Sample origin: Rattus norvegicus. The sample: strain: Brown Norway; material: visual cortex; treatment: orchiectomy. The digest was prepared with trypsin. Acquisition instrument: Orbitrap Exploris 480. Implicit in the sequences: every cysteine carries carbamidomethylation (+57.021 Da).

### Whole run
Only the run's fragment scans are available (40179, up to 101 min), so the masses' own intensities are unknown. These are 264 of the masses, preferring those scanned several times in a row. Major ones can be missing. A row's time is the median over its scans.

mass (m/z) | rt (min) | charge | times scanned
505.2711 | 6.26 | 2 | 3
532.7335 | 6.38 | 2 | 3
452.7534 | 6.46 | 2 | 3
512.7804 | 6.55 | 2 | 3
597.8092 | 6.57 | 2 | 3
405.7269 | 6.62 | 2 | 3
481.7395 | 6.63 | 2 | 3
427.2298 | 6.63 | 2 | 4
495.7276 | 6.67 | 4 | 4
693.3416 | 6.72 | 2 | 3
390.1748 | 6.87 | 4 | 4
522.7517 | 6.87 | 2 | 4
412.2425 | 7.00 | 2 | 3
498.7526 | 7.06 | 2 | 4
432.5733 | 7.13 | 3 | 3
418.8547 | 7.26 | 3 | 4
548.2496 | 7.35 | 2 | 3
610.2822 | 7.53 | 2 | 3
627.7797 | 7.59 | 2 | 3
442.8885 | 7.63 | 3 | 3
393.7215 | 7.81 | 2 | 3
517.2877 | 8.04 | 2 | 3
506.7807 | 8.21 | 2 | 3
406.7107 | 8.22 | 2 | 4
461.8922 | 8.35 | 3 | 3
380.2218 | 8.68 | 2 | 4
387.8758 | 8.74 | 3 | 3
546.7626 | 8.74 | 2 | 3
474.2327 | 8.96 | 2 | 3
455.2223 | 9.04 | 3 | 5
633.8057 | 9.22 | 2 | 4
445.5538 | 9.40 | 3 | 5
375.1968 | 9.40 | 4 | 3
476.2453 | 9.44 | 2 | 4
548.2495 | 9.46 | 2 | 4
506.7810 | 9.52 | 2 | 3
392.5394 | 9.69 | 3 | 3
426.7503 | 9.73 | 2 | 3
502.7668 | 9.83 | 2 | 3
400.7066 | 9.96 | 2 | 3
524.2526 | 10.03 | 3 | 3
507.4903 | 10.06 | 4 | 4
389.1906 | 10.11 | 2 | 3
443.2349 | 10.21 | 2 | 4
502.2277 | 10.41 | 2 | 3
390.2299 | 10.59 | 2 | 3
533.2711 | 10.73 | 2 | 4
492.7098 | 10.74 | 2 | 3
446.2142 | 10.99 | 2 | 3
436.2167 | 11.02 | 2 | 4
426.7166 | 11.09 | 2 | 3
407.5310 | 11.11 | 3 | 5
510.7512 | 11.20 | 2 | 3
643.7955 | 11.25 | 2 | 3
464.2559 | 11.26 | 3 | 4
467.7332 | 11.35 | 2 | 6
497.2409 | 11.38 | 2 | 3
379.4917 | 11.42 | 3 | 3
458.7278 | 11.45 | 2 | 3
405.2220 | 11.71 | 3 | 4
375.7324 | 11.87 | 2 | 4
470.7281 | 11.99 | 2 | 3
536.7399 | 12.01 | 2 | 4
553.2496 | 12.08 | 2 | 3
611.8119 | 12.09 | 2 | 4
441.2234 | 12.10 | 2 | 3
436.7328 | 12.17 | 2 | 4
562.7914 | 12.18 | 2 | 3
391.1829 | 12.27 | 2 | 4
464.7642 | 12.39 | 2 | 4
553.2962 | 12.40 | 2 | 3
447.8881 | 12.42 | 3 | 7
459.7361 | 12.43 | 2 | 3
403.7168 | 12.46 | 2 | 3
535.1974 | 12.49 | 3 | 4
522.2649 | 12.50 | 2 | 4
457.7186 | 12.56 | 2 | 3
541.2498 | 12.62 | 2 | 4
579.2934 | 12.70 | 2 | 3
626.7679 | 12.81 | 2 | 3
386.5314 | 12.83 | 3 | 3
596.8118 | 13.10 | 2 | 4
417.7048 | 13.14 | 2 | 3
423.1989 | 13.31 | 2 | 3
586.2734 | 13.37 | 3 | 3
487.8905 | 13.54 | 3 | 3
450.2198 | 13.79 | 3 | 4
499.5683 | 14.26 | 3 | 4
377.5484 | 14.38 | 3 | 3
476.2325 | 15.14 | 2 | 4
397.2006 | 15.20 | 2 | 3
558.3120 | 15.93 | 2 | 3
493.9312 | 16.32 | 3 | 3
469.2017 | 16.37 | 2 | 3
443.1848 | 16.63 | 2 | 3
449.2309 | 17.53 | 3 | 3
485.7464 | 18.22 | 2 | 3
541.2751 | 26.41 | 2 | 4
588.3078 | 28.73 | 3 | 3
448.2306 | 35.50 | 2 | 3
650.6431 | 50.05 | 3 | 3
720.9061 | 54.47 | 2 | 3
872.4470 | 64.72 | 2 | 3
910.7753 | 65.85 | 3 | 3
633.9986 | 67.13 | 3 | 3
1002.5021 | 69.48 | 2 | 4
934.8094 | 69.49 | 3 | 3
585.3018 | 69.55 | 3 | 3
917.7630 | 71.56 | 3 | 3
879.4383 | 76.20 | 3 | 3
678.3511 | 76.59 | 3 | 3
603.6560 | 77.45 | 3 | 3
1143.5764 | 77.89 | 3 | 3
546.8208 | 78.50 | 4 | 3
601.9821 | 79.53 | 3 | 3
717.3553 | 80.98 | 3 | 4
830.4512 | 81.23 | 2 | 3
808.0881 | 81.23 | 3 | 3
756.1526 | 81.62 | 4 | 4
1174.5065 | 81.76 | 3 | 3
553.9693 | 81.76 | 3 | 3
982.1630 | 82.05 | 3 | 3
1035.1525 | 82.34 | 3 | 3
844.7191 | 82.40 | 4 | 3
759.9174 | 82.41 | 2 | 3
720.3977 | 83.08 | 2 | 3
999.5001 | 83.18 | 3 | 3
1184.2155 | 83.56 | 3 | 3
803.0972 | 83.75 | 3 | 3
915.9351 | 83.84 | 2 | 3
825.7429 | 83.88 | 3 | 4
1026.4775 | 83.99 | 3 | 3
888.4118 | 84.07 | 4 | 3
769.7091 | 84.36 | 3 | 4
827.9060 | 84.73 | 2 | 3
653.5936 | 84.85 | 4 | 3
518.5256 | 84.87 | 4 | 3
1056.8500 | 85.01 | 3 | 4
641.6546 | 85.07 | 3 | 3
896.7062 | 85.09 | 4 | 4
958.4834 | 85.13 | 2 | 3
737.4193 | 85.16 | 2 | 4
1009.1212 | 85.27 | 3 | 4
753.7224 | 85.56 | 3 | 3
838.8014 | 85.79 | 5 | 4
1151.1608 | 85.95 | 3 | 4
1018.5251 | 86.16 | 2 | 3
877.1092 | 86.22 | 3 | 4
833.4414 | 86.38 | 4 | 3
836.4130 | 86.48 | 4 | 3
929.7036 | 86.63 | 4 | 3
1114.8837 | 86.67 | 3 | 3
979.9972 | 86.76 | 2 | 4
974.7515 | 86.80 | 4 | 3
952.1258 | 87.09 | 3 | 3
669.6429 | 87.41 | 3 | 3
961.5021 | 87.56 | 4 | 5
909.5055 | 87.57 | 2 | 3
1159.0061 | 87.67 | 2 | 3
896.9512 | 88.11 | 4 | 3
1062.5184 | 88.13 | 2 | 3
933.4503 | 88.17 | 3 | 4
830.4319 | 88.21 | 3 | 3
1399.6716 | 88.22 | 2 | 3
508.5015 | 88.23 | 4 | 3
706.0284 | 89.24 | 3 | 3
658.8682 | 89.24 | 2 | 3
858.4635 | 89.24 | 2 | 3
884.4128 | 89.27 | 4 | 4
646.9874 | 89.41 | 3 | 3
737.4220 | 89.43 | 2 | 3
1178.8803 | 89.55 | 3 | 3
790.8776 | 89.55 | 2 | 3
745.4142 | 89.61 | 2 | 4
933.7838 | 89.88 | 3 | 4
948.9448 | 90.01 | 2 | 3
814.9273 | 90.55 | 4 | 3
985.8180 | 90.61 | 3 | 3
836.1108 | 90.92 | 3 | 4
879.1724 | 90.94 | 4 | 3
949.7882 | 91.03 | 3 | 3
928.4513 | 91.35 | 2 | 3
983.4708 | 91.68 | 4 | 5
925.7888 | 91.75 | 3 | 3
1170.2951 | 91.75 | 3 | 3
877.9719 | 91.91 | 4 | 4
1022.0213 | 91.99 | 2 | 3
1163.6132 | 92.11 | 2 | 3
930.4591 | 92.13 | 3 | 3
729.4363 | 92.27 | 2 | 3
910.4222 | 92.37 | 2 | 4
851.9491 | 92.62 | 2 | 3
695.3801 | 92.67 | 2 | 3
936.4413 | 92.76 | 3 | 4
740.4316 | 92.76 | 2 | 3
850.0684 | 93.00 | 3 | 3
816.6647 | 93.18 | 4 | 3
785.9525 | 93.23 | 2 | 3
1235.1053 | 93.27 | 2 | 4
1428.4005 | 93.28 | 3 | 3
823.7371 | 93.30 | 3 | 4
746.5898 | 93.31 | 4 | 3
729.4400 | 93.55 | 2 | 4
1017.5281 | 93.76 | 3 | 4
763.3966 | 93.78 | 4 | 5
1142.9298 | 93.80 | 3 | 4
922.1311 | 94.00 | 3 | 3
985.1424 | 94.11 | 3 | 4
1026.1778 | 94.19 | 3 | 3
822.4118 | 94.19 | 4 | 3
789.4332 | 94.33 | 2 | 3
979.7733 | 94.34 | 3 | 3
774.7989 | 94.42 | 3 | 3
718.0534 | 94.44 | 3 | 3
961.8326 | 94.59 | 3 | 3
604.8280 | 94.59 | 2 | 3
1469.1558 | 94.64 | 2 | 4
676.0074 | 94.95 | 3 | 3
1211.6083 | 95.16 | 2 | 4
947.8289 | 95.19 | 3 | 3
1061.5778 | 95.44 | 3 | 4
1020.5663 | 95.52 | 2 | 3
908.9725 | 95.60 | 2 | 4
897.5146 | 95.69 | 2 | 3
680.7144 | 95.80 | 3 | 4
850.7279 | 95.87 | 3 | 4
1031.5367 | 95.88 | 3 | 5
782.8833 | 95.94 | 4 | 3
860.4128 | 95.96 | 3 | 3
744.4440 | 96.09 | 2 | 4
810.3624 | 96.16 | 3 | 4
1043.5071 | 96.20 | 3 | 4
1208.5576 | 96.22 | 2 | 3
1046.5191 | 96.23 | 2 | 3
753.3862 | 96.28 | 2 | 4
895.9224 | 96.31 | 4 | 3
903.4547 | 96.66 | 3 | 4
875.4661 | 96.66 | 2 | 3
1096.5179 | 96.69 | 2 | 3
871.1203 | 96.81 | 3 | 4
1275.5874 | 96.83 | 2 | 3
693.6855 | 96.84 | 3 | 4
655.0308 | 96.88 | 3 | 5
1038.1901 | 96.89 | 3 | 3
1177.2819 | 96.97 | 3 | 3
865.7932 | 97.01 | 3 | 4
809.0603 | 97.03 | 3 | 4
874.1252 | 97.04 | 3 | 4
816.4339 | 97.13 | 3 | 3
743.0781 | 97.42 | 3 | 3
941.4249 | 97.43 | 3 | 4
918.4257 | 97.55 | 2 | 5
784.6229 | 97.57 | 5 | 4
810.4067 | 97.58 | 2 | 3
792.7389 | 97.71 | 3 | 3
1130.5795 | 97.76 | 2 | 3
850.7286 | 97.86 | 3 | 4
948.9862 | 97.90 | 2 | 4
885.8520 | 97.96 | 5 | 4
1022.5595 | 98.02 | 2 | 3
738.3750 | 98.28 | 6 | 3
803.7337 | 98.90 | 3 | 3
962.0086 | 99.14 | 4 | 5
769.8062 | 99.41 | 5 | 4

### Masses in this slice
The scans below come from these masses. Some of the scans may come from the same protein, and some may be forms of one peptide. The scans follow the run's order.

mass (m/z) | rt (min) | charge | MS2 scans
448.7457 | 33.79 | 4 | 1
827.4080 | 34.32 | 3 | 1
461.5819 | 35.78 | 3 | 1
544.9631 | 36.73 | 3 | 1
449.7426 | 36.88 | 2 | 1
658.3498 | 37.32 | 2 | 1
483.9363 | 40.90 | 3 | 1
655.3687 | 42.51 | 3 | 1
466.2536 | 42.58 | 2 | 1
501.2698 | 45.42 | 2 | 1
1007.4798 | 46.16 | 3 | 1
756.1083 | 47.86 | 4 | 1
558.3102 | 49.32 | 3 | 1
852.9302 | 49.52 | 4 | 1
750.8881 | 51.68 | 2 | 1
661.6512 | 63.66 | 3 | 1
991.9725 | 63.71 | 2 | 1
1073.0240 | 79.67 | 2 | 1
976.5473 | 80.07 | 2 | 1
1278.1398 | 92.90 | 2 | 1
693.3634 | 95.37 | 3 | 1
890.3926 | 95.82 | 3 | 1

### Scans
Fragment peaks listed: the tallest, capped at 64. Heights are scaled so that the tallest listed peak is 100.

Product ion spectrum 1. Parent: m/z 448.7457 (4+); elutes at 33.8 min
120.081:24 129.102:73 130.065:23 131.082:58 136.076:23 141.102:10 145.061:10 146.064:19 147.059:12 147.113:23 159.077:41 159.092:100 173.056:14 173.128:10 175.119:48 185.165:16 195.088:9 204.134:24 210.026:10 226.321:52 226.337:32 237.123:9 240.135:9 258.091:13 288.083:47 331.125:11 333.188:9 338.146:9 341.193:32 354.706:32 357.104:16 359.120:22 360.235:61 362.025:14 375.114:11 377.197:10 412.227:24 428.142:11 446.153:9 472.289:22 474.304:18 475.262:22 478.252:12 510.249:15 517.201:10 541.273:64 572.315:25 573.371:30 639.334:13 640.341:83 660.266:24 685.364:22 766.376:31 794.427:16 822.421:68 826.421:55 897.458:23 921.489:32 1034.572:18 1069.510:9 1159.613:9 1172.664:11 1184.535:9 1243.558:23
Putative peptide: VRSQVDHVIWPDGKR (0.99)
Explained peaks: b2-NH3(2+) 120.081, y4(3+) 159.092, y1 175.119, y3 360.235, y4 475.262, b12(3+) 478.252, y5 572.315, b6 685.364, a7 794.427, b7 822.421, b8 921.489, b9 1034.572

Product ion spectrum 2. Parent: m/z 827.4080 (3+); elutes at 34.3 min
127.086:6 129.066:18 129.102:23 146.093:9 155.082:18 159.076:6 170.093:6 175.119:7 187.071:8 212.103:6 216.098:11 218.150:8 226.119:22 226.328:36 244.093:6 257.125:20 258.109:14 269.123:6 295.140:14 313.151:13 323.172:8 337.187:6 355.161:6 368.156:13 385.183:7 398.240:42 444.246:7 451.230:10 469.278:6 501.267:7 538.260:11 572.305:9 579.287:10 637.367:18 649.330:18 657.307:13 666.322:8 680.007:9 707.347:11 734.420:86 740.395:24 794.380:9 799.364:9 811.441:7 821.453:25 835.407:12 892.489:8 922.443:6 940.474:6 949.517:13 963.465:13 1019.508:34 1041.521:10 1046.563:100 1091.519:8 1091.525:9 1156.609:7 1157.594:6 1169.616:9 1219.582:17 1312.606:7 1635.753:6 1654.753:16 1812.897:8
Putative peptide: GGTPPQQQQQQQQPGASPPAAPGPK (0.90)
Explained peaks: internal PG-CO 127.086, internal GA 129.066, y1-H2O 129.102, internal PG 155.082, internal GT 159.076, b3 216.098, internal PQ 226.119, internal QQ 257.125, b4-H2O 295.140, b4 313.151, internal PPQ 323.172, internal PPAA 337.187, internal QQQ 385.183, y4 398.240, internal PPQQ 451.230, y5 469.278, b6 538.260, internal PPQQQ 579.287, y7 637.367, b7 666.322, internal PPQQQQ 707.347, y8 734.420, b8 794.380, y9 821.453, y10 892.489, b9 922.443, y11 949.517, y12 1046.563, y13-H2O 1156.609, y13-NH3 1157.594

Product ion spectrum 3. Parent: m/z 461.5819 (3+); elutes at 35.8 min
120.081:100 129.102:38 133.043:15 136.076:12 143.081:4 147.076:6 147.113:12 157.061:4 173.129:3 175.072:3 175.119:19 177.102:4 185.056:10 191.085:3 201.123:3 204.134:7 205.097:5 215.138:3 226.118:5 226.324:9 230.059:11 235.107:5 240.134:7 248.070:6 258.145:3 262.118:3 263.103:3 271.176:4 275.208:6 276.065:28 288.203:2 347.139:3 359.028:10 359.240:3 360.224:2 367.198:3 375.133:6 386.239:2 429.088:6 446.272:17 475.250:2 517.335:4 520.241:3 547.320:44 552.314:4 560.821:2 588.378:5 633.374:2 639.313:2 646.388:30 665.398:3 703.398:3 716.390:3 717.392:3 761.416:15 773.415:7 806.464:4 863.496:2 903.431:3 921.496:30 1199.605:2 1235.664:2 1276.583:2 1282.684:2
Putative peptide: FDKEFQALEKK (0.99)
Explained peaks: immonium F 120.081, y1-H2O 129.102, y1 147.113, a2 235.107, b2 263.103, y2 275.208, y3-H2O 386.239, y4 517.335, b4 520.241, y9-NH3(2+) 552.314, y9(2+) 560.821, y5 588.378, y7 863.496, y10 1235.664
Likely co-fragmented peptide: CDVTSALR/2 at m/z 461.23, with y1 175.119, b2 276.065, y2 288.203, y3 359.240, b3 375.133, y4 446.272, y5 547.320, y6 646.388, y7 761.416

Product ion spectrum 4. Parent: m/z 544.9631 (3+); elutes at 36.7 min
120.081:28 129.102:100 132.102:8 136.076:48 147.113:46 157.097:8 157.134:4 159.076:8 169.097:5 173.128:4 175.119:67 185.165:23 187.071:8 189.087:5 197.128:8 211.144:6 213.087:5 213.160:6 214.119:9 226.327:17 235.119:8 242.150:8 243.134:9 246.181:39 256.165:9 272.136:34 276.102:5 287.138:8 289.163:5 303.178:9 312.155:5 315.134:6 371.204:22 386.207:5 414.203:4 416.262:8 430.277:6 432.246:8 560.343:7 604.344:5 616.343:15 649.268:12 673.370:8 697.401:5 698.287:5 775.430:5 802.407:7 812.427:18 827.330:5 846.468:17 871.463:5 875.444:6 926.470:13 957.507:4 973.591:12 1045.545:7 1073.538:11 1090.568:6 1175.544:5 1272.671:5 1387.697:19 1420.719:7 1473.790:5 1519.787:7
Putative peptide: LVDRNVDNFKADVK (0.99)
Explained peaks: immonium F 120.081, y1-H2O 129.102, y1 147.113, a2 185.165, b2 213.160, y2 246.181, internal VDR 371.204, y4 432.246, y5 560.343, b6 697.401, b7 812.427, b8 926.470, a9 1045.545, b9 1073.538, b11 1272.671, b12 1387.697, y12 1420.719, y13 1519.787

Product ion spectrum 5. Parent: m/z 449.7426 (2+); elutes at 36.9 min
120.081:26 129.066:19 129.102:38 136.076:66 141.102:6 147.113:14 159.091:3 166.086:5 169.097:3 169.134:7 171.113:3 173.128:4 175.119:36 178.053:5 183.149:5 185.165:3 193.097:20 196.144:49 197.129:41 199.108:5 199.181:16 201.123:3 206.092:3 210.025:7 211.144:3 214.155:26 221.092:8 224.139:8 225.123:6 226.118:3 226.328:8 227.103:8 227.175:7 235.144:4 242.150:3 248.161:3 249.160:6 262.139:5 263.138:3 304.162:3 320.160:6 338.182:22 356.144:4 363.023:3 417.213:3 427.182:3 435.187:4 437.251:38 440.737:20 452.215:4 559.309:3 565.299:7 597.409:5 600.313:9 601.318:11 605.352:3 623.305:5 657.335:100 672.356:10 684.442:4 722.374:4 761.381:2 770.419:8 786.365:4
Putative peptide: QIGYVYR (0.99)
Explained peaks: immonium Y 136.076, internal IG 171.113, y1 175.119, internal GY-CO 193.097, a2 214.155, internal GY 221.092, b2-H2O 224.139, b2-NH3 225.123, internal YV-CO 235.144, b2 242.150, internal YV 263.138, internal GYV 320.160, y2 338.182, y3 437.251, precursor-H2O(2+) 440.737, y4 600.313, y5 657.335, y6 770.419

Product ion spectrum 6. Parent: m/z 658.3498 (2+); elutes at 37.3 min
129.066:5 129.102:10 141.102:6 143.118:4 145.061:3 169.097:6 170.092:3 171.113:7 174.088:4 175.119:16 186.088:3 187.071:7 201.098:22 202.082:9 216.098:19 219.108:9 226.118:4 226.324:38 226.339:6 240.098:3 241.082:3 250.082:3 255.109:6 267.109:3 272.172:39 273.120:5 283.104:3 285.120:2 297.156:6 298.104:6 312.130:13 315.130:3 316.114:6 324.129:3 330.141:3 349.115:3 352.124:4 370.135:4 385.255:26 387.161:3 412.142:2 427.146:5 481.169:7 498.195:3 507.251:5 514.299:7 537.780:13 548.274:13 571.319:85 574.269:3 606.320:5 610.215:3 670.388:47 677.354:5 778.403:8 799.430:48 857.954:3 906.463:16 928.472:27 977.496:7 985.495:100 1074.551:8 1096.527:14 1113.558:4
Putative peptide: GLAPAGATAVSTGSR (0.90)
Explained peaks: a2 143.118, b2 171.113, y1 175.119, y5 507.251, y12(2+) 537.780, y6 606.320, y7 677.354, y8 778.403, y10 906.463, y11 977.496, y12 1074.551
Likely co-fragmented peptide: GGSQGEEVGELPR/2 at m/z 657.82, with b3 202.082, y2 272.172, b4 330.141, y3 385.255, b5 387.161, y4 514.299, y5 571.319, y6 670.388, y7 799.430, y8 928.472, y9 985.495, y10 1113.558

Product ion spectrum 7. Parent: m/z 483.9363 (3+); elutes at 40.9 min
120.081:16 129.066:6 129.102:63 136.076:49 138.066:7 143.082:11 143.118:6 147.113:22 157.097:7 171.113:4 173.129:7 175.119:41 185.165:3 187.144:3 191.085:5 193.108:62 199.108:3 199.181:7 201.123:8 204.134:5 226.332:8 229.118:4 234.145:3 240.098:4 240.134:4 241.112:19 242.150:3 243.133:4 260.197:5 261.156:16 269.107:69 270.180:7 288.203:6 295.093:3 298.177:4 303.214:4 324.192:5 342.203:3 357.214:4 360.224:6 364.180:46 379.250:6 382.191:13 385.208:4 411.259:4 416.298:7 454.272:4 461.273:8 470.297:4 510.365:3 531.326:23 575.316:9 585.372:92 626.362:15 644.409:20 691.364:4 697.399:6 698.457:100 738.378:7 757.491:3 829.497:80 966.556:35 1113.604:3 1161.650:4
Putative peptide: IKEVLEYNTVGGK (0.90)
Explained peaks: y1-H2O 129.102, immonium Y 136.076, y1 147.113, y2 204.134, y3 261.156, y4 360.224, y5 461.273, b4 470.297, y6 575.316, y7 738.378
Likely co-fragmented peptide: HMLPTVLR/2 at m/z 483.78, with y1 175.119, b2 269.107, y2 288.203, b3 382.191, y5 585.372, y6 698.457, y7 829.497

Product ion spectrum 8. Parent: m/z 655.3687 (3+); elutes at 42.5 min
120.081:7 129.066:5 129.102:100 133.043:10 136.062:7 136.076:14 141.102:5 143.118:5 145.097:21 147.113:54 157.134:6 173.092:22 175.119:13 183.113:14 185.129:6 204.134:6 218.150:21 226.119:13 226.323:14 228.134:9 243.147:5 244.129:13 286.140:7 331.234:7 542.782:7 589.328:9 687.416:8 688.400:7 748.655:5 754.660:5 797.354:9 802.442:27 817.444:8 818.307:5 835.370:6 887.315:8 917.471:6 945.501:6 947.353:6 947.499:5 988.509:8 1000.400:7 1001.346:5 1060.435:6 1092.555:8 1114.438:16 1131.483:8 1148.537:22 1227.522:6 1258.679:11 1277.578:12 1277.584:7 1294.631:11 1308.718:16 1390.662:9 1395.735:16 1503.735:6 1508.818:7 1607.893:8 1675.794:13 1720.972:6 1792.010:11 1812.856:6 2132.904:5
Putative peptide: TAALVLHGQKQEVTALER (0.99)
Explained peaks: a2 145.097, b2 173.092, y1 175.119, b3-H2O 226.119, b3 244.129, y5 589.328, y6 688.400, y7 817.444, y8 945.501, y11 1258.679, y12 1395.735, y13 1508.818, y14 1607.893, y15 1720.972, y16 1792.010
Likely co-fragmented peptide: INKECCHGDLLECADDRAELAK/4 at m/z 655.05, with y1 147.113, y2 218.150, b2 228.134, y3 331.234, y6 687.416, y7 802.442, y8 917.471, y9 988.509, b9 1114.438, y10 1148.537, b10 1227.522, y11 1277.578, y12 1390.662, y15 1675.794, y16 1812.856, y18 2132.904

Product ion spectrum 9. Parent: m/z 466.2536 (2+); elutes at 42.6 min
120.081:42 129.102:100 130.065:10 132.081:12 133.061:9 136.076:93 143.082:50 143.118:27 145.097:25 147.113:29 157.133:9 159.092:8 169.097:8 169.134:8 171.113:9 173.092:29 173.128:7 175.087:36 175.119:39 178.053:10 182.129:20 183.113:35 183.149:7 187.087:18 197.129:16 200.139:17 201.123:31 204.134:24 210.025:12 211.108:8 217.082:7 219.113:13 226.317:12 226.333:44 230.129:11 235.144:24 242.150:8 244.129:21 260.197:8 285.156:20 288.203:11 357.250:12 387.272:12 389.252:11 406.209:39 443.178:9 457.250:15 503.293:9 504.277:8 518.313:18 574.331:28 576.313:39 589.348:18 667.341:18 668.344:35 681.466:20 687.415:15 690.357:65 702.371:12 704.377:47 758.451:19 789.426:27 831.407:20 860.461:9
Putative peptide: QVDAMVLR (0.90)
Explained peaks: y1 175.119, a2 200.139, b2-NH3 211.108, y2 288.203, y3 387.272, precursor-H2O(2+) 457.250, y4 518.313, y5 589.348, y6 704.377

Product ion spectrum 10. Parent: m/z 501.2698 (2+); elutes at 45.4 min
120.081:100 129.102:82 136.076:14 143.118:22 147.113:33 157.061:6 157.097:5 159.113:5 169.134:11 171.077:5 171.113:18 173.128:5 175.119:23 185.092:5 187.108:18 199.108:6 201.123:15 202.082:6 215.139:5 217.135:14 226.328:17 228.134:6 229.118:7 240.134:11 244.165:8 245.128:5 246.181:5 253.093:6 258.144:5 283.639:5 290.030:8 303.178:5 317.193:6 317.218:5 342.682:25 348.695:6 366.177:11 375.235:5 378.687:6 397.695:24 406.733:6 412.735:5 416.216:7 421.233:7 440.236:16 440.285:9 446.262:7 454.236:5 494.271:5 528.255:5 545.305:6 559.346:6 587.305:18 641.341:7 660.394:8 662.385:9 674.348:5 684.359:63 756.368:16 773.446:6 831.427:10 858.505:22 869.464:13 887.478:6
Putative peptide: GLFPFHQR (0.99)
Explained peaks: immonium F 120.081, a2 143.118, b2 171.113, y1 175.119, y2 303.178, y5(2+) 342.682, y6(2+) 416.216, y3 440.236, y4 587.305, y5 684.359, y6 831.427

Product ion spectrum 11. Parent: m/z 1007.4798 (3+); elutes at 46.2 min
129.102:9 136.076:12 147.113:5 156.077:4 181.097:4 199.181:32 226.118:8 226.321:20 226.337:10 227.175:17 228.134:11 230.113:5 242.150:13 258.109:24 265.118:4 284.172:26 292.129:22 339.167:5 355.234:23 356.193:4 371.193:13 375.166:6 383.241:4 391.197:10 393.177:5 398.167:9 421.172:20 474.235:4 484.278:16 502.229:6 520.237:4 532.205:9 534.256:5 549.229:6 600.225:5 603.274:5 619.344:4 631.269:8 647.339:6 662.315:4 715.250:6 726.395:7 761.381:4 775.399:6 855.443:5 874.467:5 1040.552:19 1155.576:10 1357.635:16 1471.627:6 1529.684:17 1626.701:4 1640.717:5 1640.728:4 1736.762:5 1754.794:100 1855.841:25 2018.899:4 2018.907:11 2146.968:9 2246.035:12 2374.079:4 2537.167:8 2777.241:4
Putative peptide: ILQEYQVQYTPQGDSDDGKENQTVHK (0.99)
Explained peaks: y1-H2O 129.102, immonium Y 136.076, y1 147.113, a2 199.181, internal PQ 226.118, b2 227.175, internal QV 228.134, internal QT 230.113, internal LQ 242.150, internal QE 258.109, internal YT 265.118, y2 284.172, internal YQ 292.129, b3 355.234, internal QVQ 356.193, internal LQE 371.193, internal QYT-H2O 375.166, y3 383.241, internal YQV 391.197, internal QYT 393.177, internal PQGD 398.167, internal QEY 421.172, b4 484.278, internal EYQV 520.237, internal LQEY 534.256, internal QEYQ 549.229, internal PQGDSD 600.225, a5 619.344, b5 647.339, y6 726.395, b6 775.399, b7 874.467, y9 1040.552, y10 1155.576, y12 1357.635, y14 1529.684, y15-NH3 1640.717, y16 1754.794, y17 1855.841, y18 2018.907, y19 2146.968, y20 2246.035, y21 2374.079, b22 2537.167, y24-NH3 2777.241

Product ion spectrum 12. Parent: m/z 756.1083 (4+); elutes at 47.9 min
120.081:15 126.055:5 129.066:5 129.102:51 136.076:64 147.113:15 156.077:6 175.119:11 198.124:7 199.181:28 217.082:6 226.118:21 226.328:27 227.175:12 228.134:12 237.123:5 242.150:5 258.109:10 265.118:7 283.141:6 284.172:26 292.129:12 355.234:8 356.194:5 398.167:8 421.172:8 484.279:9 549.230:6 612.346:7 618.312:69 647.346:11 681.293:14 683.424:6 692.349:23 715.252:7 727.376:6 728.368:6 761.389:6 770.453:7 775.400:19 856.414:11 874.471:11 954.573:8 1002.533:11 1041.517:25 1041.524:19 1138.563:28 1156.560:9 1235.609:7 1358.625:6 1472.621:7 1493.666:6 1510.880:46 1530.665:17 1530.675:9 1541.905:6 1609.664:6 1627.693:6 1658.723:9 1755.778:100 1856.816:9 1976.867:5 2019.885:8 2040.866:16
Compared with scan 11, the neutral mass is about 0.99 Da heavier. The peaks in common include scan 11's b2, b3, b4, b5, b6, b7, y1 and y2. Moved by the same mass: that scan's y6 to 727.376, y9 to 1041.524, y10 to 1156.560, y12 to 1358.625, y14 to 1530.665.
Putative peptide: ILQEYQVQYTPQGDSDDGKEN[Deamidated]QTVHK (0.95)
Explained peaks: y1-H2O 129.102, immonium Y 136.076, y1 147.113, internal PQ-CO 198.124, a2 199.181, internal PQ 226.118, b2 227.175, internal QV 228.134, internal YT-CO 237.123, internal LQ 242.150, internal QE 258.109, internal YT 265.118, internal PQG 283.141, y2 284.172, internal YQ 292.129, b3 355.234, internal QVQ 356.194, internal PQGD 398.167, internal QEY 421.172, b4 484.279, internal QEYQ 549.230, y5 612.346, b5 647.346, y6 727.376, b6 775.400, y7 856.414, b7 874.471, b8 1002.533, y9 1041.524, y10 1156.560, y12 1358.625, y14 1530.665, y15 1658.723, y16 1755.778, y17 1856.816, y18 2019.885

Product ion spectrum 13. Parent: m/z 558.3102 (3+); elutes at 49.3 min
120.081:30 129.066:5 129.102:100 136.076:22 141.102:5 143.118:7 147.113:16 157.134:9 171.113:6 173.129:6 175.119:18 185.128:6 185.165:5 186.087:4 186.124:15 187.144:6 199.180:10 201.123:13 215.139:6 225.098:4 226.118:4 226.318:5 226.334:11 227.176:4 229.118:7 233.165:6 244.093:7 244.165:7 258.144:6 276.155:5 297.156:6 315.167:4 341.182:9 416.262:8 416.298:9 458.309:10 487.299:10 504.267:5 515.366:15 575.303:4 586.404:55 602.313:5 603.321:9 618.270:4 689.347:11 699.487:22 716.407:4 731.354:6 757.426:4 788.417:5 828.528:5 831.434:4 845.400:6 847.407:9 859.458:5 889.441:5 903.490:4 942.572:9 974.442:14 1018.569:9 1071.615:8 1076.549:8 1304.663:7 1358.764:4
Putative peptide: GKESSIENEIAVLRK (0.99)
Explained peaks: y1-H2O 129.102, y1 147.113, b2 186.124, b3-H2O 297.156, b3 315.167, y3 416.298, y4 515.366, y5 586.404, b6 602.313, y6 699.487, b7 731.354, y7 828.528, b8 845.400, y8 942.572, b9 974.442, y9 1071.615, y12 1358.764

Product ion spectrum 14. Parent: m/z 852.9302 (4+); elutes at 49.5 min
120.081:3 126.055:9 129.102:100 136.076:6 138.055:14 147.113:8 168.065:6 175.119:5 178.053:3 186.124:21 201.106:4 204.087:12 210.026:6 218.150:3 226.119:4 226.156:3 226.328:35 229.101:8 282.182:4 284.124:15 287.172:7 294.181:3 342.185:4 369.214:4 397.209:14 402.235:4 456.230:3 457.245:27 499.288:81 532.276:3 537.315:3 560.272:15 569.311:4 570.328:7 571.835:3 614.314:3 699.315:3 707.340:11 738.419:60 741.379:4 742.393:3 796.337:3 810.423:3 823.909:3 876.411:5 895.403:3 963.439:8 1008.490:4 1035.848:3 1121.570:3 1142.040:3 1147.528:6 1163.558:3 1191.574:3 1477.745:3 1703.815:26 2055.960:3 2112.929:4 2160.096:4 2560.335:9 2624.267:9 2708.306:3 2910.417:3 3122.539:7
Putative peptide: TGKPMINLYTDKDTGKPKGEATVSFDDPPSAK (0.90)
Explained peaks: immonium F 120.081, y1-H2O 129.102, immonium Y 136.076, y1 147.113, y2 218.150, b3 287.172, internal PMI 342.185, y4 402.235, internal PMIN 456.230, y5 499.288, internal PMINL 569.311, y6 614.314, b7 742.393, y8 876.411, y9 963.439, y11 1163.558, b13 1477.745, b27 2910.417, y29 3122.539

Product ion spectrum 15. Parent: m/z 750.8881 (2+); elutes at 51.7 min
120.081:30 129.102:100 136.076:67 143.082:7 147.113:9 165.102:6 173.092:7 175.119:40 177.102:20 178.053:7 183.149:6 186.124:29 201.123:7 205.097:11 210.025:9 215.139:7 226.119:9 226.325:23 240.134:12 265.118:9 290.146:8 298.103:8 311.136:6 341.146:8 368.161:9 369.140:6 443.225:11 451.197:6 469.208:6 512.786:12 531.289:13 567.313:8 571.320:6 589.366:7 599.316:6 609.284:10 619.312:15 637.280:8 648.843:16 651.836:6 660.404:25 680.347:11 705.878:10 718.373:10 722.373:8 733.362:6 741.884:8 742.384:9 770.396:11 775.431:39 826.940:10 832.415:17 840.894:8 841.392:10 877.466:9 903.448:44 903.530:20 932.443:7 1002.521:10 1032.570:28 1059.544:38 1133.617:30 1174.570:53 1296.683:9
Putative peptide: GFYTEKDASTLIR (0.99)
Explained peaks: immonium F 120.081, immonium Y 136.076, y1 175.119, a2 177.102, b2 205.097, b3 368.161, b4-H2O 451.197, b4 469.208, y10(2+) 567.313, y5 589.366, y11(2+) 648.843, y6 660.404, y12(2+) 722.373, precursor-H2O(2+) 741.884, precursor-H2O(2+) iso1 742.384, y7 775.431, y8 903.530, y9 1032.570, y10 1133.617, y11 1296.683

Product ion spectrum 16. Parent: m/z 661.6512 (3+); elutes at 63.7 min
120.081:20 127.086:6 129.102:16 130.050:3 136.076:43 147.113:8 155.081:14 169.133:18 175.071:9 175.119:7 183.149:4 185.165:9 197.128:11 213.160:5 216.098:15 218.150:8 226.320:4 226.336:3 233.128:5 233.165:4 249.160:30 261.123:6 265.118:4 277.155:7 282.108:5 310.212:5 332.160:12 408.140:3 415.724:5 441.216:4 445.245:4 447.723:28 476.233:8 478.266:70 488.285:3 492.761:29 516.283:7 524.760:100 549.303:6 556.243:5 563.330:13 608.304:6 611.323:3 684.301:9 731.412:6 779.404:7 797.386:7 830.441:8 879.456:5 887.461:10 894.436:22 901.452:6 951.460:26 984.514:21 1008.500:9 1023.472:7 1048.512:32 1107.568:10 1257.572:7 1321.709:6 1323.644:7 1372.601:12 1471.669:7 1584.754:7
Putative peptide: DSPVLVDSFEDSEPYRK (0.99)
Explained peaks: immonium F 120.081, y1-H2O 129.102, immonium Y 136.076, y1 147.113, a2 175.071, b3-H2O 282.108, internal PVL 310.212, y7(2+) 447.723, y4 563.330, y6 779.404, y7 894.436, y8 1023.472, y10 1257.572, y11 1372.601, y12 1471.669, y13 1584.754

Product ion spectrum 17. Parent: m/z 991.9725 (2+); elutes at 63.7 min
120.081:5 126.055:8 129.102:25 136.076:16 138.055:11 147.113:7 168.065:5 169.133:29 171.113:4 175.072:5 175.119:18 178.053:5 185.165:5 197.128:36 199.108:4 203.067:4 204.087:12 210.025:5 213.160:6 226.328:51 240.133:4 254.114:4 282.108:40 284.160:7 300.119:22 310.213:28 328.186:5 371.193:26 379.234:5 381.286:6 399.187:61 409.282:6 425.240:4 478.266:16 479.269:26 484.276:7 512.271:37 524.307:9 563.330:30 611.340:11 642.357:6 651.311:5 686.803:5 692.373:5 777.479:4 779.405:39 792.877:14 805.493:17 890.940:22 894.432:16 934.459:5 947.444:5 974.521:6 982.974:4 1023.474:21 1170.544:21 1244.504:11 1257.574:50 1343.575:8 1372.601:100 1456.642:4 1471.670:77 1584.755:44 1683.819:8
The same neutral mass as scan 16, in a different charge state and at about the same time. Recurring here: that scan's y4, y6, y7, y8, y10, y11, y12 and y13.
Putative peptide: DSPVLVDSFEDSEPYRK (0.99)
Explained peaks: immonium F 120.081, y1-H2O 129.102, immonium Y 136.076, y1 147.113, internal PV-CO 169.133, a2 175.072, internal VL-CO 185.165, internal PV 197.128, b2 203.067, internal VL 213.160, b3-H2O 282.108, internal SPV 284.160, b3 300.119, internal PVL 310.213, internal LVD 328.186, a4 371.193, b4 399.187, internal PVLV 409.282, a5 484.276, b5 512.271, internal PVLVD 524.307, y4 563.330, b6 611.340, y11(2+) 686.803, y5 692.373, y6 779.405, y13(2+) 792.877, y15(2+) 890.940, y7 894.432, y16(2+) 934.459, precursor-H2O(2+) 982.974, y8 1023.474, y9 1170.544, y10 1257.574, y11 1372.601, y12 1471.670, y13 1584.755, y14 1683.819

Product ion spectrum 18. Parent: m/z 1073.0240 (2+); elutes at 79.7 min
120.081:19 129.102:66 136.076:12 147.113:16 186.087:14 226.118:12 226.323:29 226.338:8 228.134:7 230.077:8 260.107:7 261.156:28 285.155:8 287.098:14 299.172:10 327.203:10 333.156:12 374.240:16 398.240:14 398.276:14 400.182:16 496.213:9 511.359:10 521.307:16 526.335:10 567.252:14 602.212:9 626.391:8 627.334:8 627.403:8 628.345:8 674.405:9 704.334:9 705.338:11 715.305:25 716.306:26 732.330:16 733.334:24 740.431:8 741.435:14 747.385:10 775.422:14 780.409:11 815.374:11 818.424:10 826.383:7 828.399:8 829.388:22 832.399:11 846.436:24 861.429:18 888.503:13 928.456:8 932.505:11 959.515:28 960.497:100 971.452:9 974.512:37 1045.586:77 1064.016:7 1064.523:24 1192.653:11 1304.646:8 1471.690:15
Putative peptide: QGVNNAEKFDYVMQFLNK (0.90)
Explained peaks: immonium F 120.081, y1-H2O 129.102, immonium Y 136.076, y1 147.113, b2 186.087, y2 261.156, b3 285.155, y3 374.240, b5-NH3 496.213, y4 521.307, b6-NH3 567.252, y6 780.409, b9-NH3 971.452, precursor-H2O(2+) 1064.016, y10 1304.646

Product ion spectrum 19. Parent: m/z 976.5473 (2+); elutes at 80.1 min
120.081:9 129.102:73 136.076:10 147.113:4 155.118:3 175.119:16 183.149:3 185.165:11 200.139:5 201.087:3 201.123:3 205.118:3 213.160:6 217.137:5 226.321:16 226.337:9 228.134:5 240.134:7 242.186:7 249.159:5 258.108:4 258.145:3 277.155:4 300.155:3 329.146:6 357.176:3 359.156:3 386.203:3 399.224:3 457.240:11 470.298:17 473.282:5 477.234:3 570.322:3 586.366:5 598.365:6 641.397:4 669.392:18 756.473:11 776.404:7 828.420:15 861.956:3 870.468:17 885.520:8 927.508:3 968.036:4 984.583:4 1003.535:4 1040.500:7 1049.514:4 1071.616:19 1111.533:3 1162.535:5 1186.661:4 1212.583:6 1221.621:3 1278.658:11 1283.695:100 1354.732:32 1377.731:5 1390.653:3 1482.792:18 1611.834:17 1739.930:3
Putative peptide: VLKEQAPDSVEGLLNALR (0.99)
Explained peaks: y1 175.119, a2 185.165, internal LN-CO 200.139, b2 213.160, internal LN 228.134, internal KE-H2O 240.134, internal LK 242.186, internal EQ 258.108, internal KE 258.145, internal EGL 300.155, internal EQA 329.146, internal KEQ 386.203, internal VEGL 399.224, internal KEQA 457.240, b4 470.298, y4 473.282, y5 586.366, a6 641.397, b6 669.392, y7 756.473, y16-NH3(2+) 861.956, y16(2+) 870.468, y8 885.520, precursor-NH3(2+) 968.036, y9 984.583, y10 1071.616, y12 1283.695, y13 1354.732, y14 1482.792, y15 1611.834, y16 1739.930
Likely co-fragmented peptide: IYAEVLGYGLSGDAGHITAPDPEGEGALR/3 at m/z 976.82, with b2 277.155, b4 477.234, y8 828.420, y10 1040.500, y11 1111.533, y12 1212.583

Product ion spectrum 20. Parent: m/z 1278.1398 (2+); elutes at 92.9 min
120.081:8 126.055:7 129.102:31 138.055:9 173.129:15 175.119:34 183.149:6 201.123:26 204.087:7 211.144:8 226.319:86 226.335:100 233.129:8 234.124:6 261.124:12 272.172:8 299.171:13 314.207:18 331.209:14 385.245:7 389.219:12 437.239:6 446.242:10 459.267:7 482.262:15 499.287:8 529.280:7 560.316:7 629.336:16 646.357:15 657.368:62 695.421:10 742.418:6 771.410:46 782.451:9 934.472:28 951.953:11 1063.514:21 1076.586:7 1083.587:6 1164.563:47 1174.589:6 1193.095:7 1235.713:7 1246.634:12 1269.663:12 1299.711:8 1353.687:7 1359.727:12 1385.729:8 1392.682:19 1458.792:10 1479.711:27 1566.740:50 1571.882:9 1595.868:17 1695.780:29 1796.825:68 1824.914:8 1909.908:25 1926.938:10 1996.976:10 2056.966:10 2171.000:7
Putative peptide: TVLANFLTESSDITEYNPTQGVR (0.99)
Explained peaks: immonium F 120.081, a2 173.129, y1 175.119, b2 201.123, internal LAN 299.171, b3 314.207, y3 331.209, b4 385.245, internal LANF 446.242, y4 459.267, b5-NH3 482.262, b5 499.287, y5 560.316, b6 646.357, y6 657.368, b7-NH3 742.418, y7 771.410, y8 934.472, y9 1063.514, y10 1164.563, y12 1392.682, y13 1479.711, y14 1566.740, y15 1695.780, y16 1796.825, y17 1909.908, y18 2056.966

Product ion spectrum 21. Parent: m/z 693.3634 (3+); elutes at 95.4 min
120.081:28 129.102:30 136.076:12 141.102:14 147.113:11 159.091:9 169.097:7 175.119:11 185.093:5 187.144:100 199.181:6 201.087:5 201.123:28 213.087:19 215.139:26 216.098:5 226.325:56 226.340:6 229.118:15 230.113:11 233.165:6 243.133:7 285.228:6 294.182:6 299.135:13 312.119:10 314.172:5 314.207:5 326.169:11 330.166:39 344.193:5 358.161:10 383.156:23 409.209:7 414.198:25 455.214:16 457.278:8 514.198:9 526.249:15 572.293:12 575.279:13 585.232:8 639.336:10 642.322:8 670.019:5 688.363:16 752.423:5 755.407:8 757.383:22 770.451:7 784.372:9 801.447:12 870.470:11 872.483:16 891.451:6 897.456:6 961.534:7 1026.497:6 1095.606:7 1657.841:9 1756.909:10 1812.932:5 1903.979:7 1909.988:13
Putative peptide: not identified

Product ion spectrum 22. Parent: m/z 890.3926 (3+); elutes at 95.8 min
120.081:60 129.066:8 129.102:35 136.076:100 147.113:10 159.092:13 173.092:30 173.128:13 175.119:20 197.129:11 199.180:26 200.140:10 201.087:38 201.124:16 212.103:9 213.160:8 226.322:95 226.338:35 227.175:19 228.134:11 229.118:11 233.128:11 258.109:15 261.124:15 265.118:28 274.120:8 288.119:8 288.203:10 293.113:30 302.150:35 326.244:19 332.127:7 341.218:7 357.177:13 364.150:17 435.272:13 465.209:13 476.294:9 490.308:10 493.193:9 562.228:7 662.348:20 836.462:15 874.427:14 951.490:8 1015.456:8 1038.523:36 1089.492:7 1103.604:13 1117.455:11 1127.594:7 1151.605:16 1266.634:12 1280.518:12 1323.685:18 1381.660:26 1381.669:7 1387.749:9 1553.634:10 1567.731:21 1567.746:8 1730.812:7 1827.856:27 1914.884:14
Putative peptide: AEYEFDSPYWDDISDSAKDFIR (0.99)
Explained peaks: immonium F 120.081, immonium Y 136.076, immonium W 159.092, a2 173.092, internal IS-CO 173.128, y1 175.119, internal AK 200.140, b2 201.087, internal IS 201.124, internal DI 229.118, internal PY-CO 233.128, internal PY 261.124, internal EY-CO 265.118, y2 288.203, internal EY 293.113, b3 364.150, y3 435.272, b4 493.193, internal PYWD 562.228, y7 836.462, y8 951.490, y17(2+) 1015.456, y9 1038.523, y10 1151.605, y11 1266.634, y12 1381.660, y13 1567.731, y14 1730.812, y15 1827.856, y16 1914.884

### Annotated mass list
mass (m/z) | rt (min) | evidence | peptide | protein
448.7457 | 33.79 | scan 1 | VRSQVDHVIWPDGKR | Ahcyl1
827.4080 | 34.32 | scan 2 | GGTPPQQQQQQQQPGASPPAAPGPK | a variant or close relative of Gls
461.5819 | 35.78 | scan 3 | FDKEFQALEKK | Nap1l5
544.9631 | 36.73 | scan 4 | LVDRNVDNFKADVK | Itih3
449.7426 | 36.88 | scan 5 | QIGYVYR | Hrg
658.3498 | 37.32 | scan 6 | GLAPAGATAVSTGSR | Pnma8b
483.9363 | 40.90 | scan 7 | IKEVLEYNTVGGK | Fdps
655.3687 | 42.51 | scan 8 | TAALVLHGQKQEVTALER | Fam114a2
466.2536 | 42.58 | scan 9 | QVDAMVLR | Pnma8b
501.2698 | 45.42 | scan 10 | GLFPFHQR | Hrg
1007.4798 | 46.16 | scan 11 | ILQEYQVQYTPQGDSDDGKENQTVHK | Gls
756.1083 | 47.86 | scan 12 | ILQEYQVQYTPQGDSDDGKEN[Deamidated]QTVHK | Gls
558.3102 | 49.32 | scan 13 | GKESSIENEIAVLRK | Camk1d
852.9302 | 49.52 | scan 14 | TGKPMINLYTDKDTGKPKGEATVSFDDPPSAK | Taf15
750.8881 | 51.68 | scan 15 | GFYTEKDASTLIR | Camk1d
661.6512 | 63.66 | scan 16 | DSPVLVDSFEDSEPYRK | Hrg
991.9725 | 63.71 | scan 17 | DSPVLVDSFEDSEPYRK | Hrg
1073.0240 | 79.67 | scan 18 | QGVNNAEKFDYVMQFLNK | Gls
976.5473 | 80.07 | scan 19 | VLKEQAPDSVEGLLNALR | Cyria
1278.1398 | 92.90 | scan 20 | TVLANFLTESSDITEYNPTQGVR | Ift22
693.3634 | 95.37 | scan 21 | unknown | -
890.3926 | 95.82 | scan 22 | AEYEFDSPYWDDISDSAKDFIR | Camk1d

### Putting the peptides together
- Scans 2, 11, 12 and 18: 3 peptides of Glutaminase kidney isoform, mitochondrial (Gls, P13264) or of its close relatives.
- Scans 5, 10, 16 and 17: 3 peptides of Histidine-rich glycoprotein (Hrg, Q99PS8). These scans cover residues 138-154 and 446-460 of its 525 residues.
- Scans 6 and 9: 2 peptides of PNMA family member 8B (Pnma8b, D3ZQN3). These scans cover residues 420-427 and 572-586 of its 667 residues.
- Scans 13, 15 and 22: 3 peptides of calcium/calmodulin-dependent protein kinase (Camk1d, A6JLY7). These scans cover residues 61-75, 114-126 and 236-257 of its 385 residues.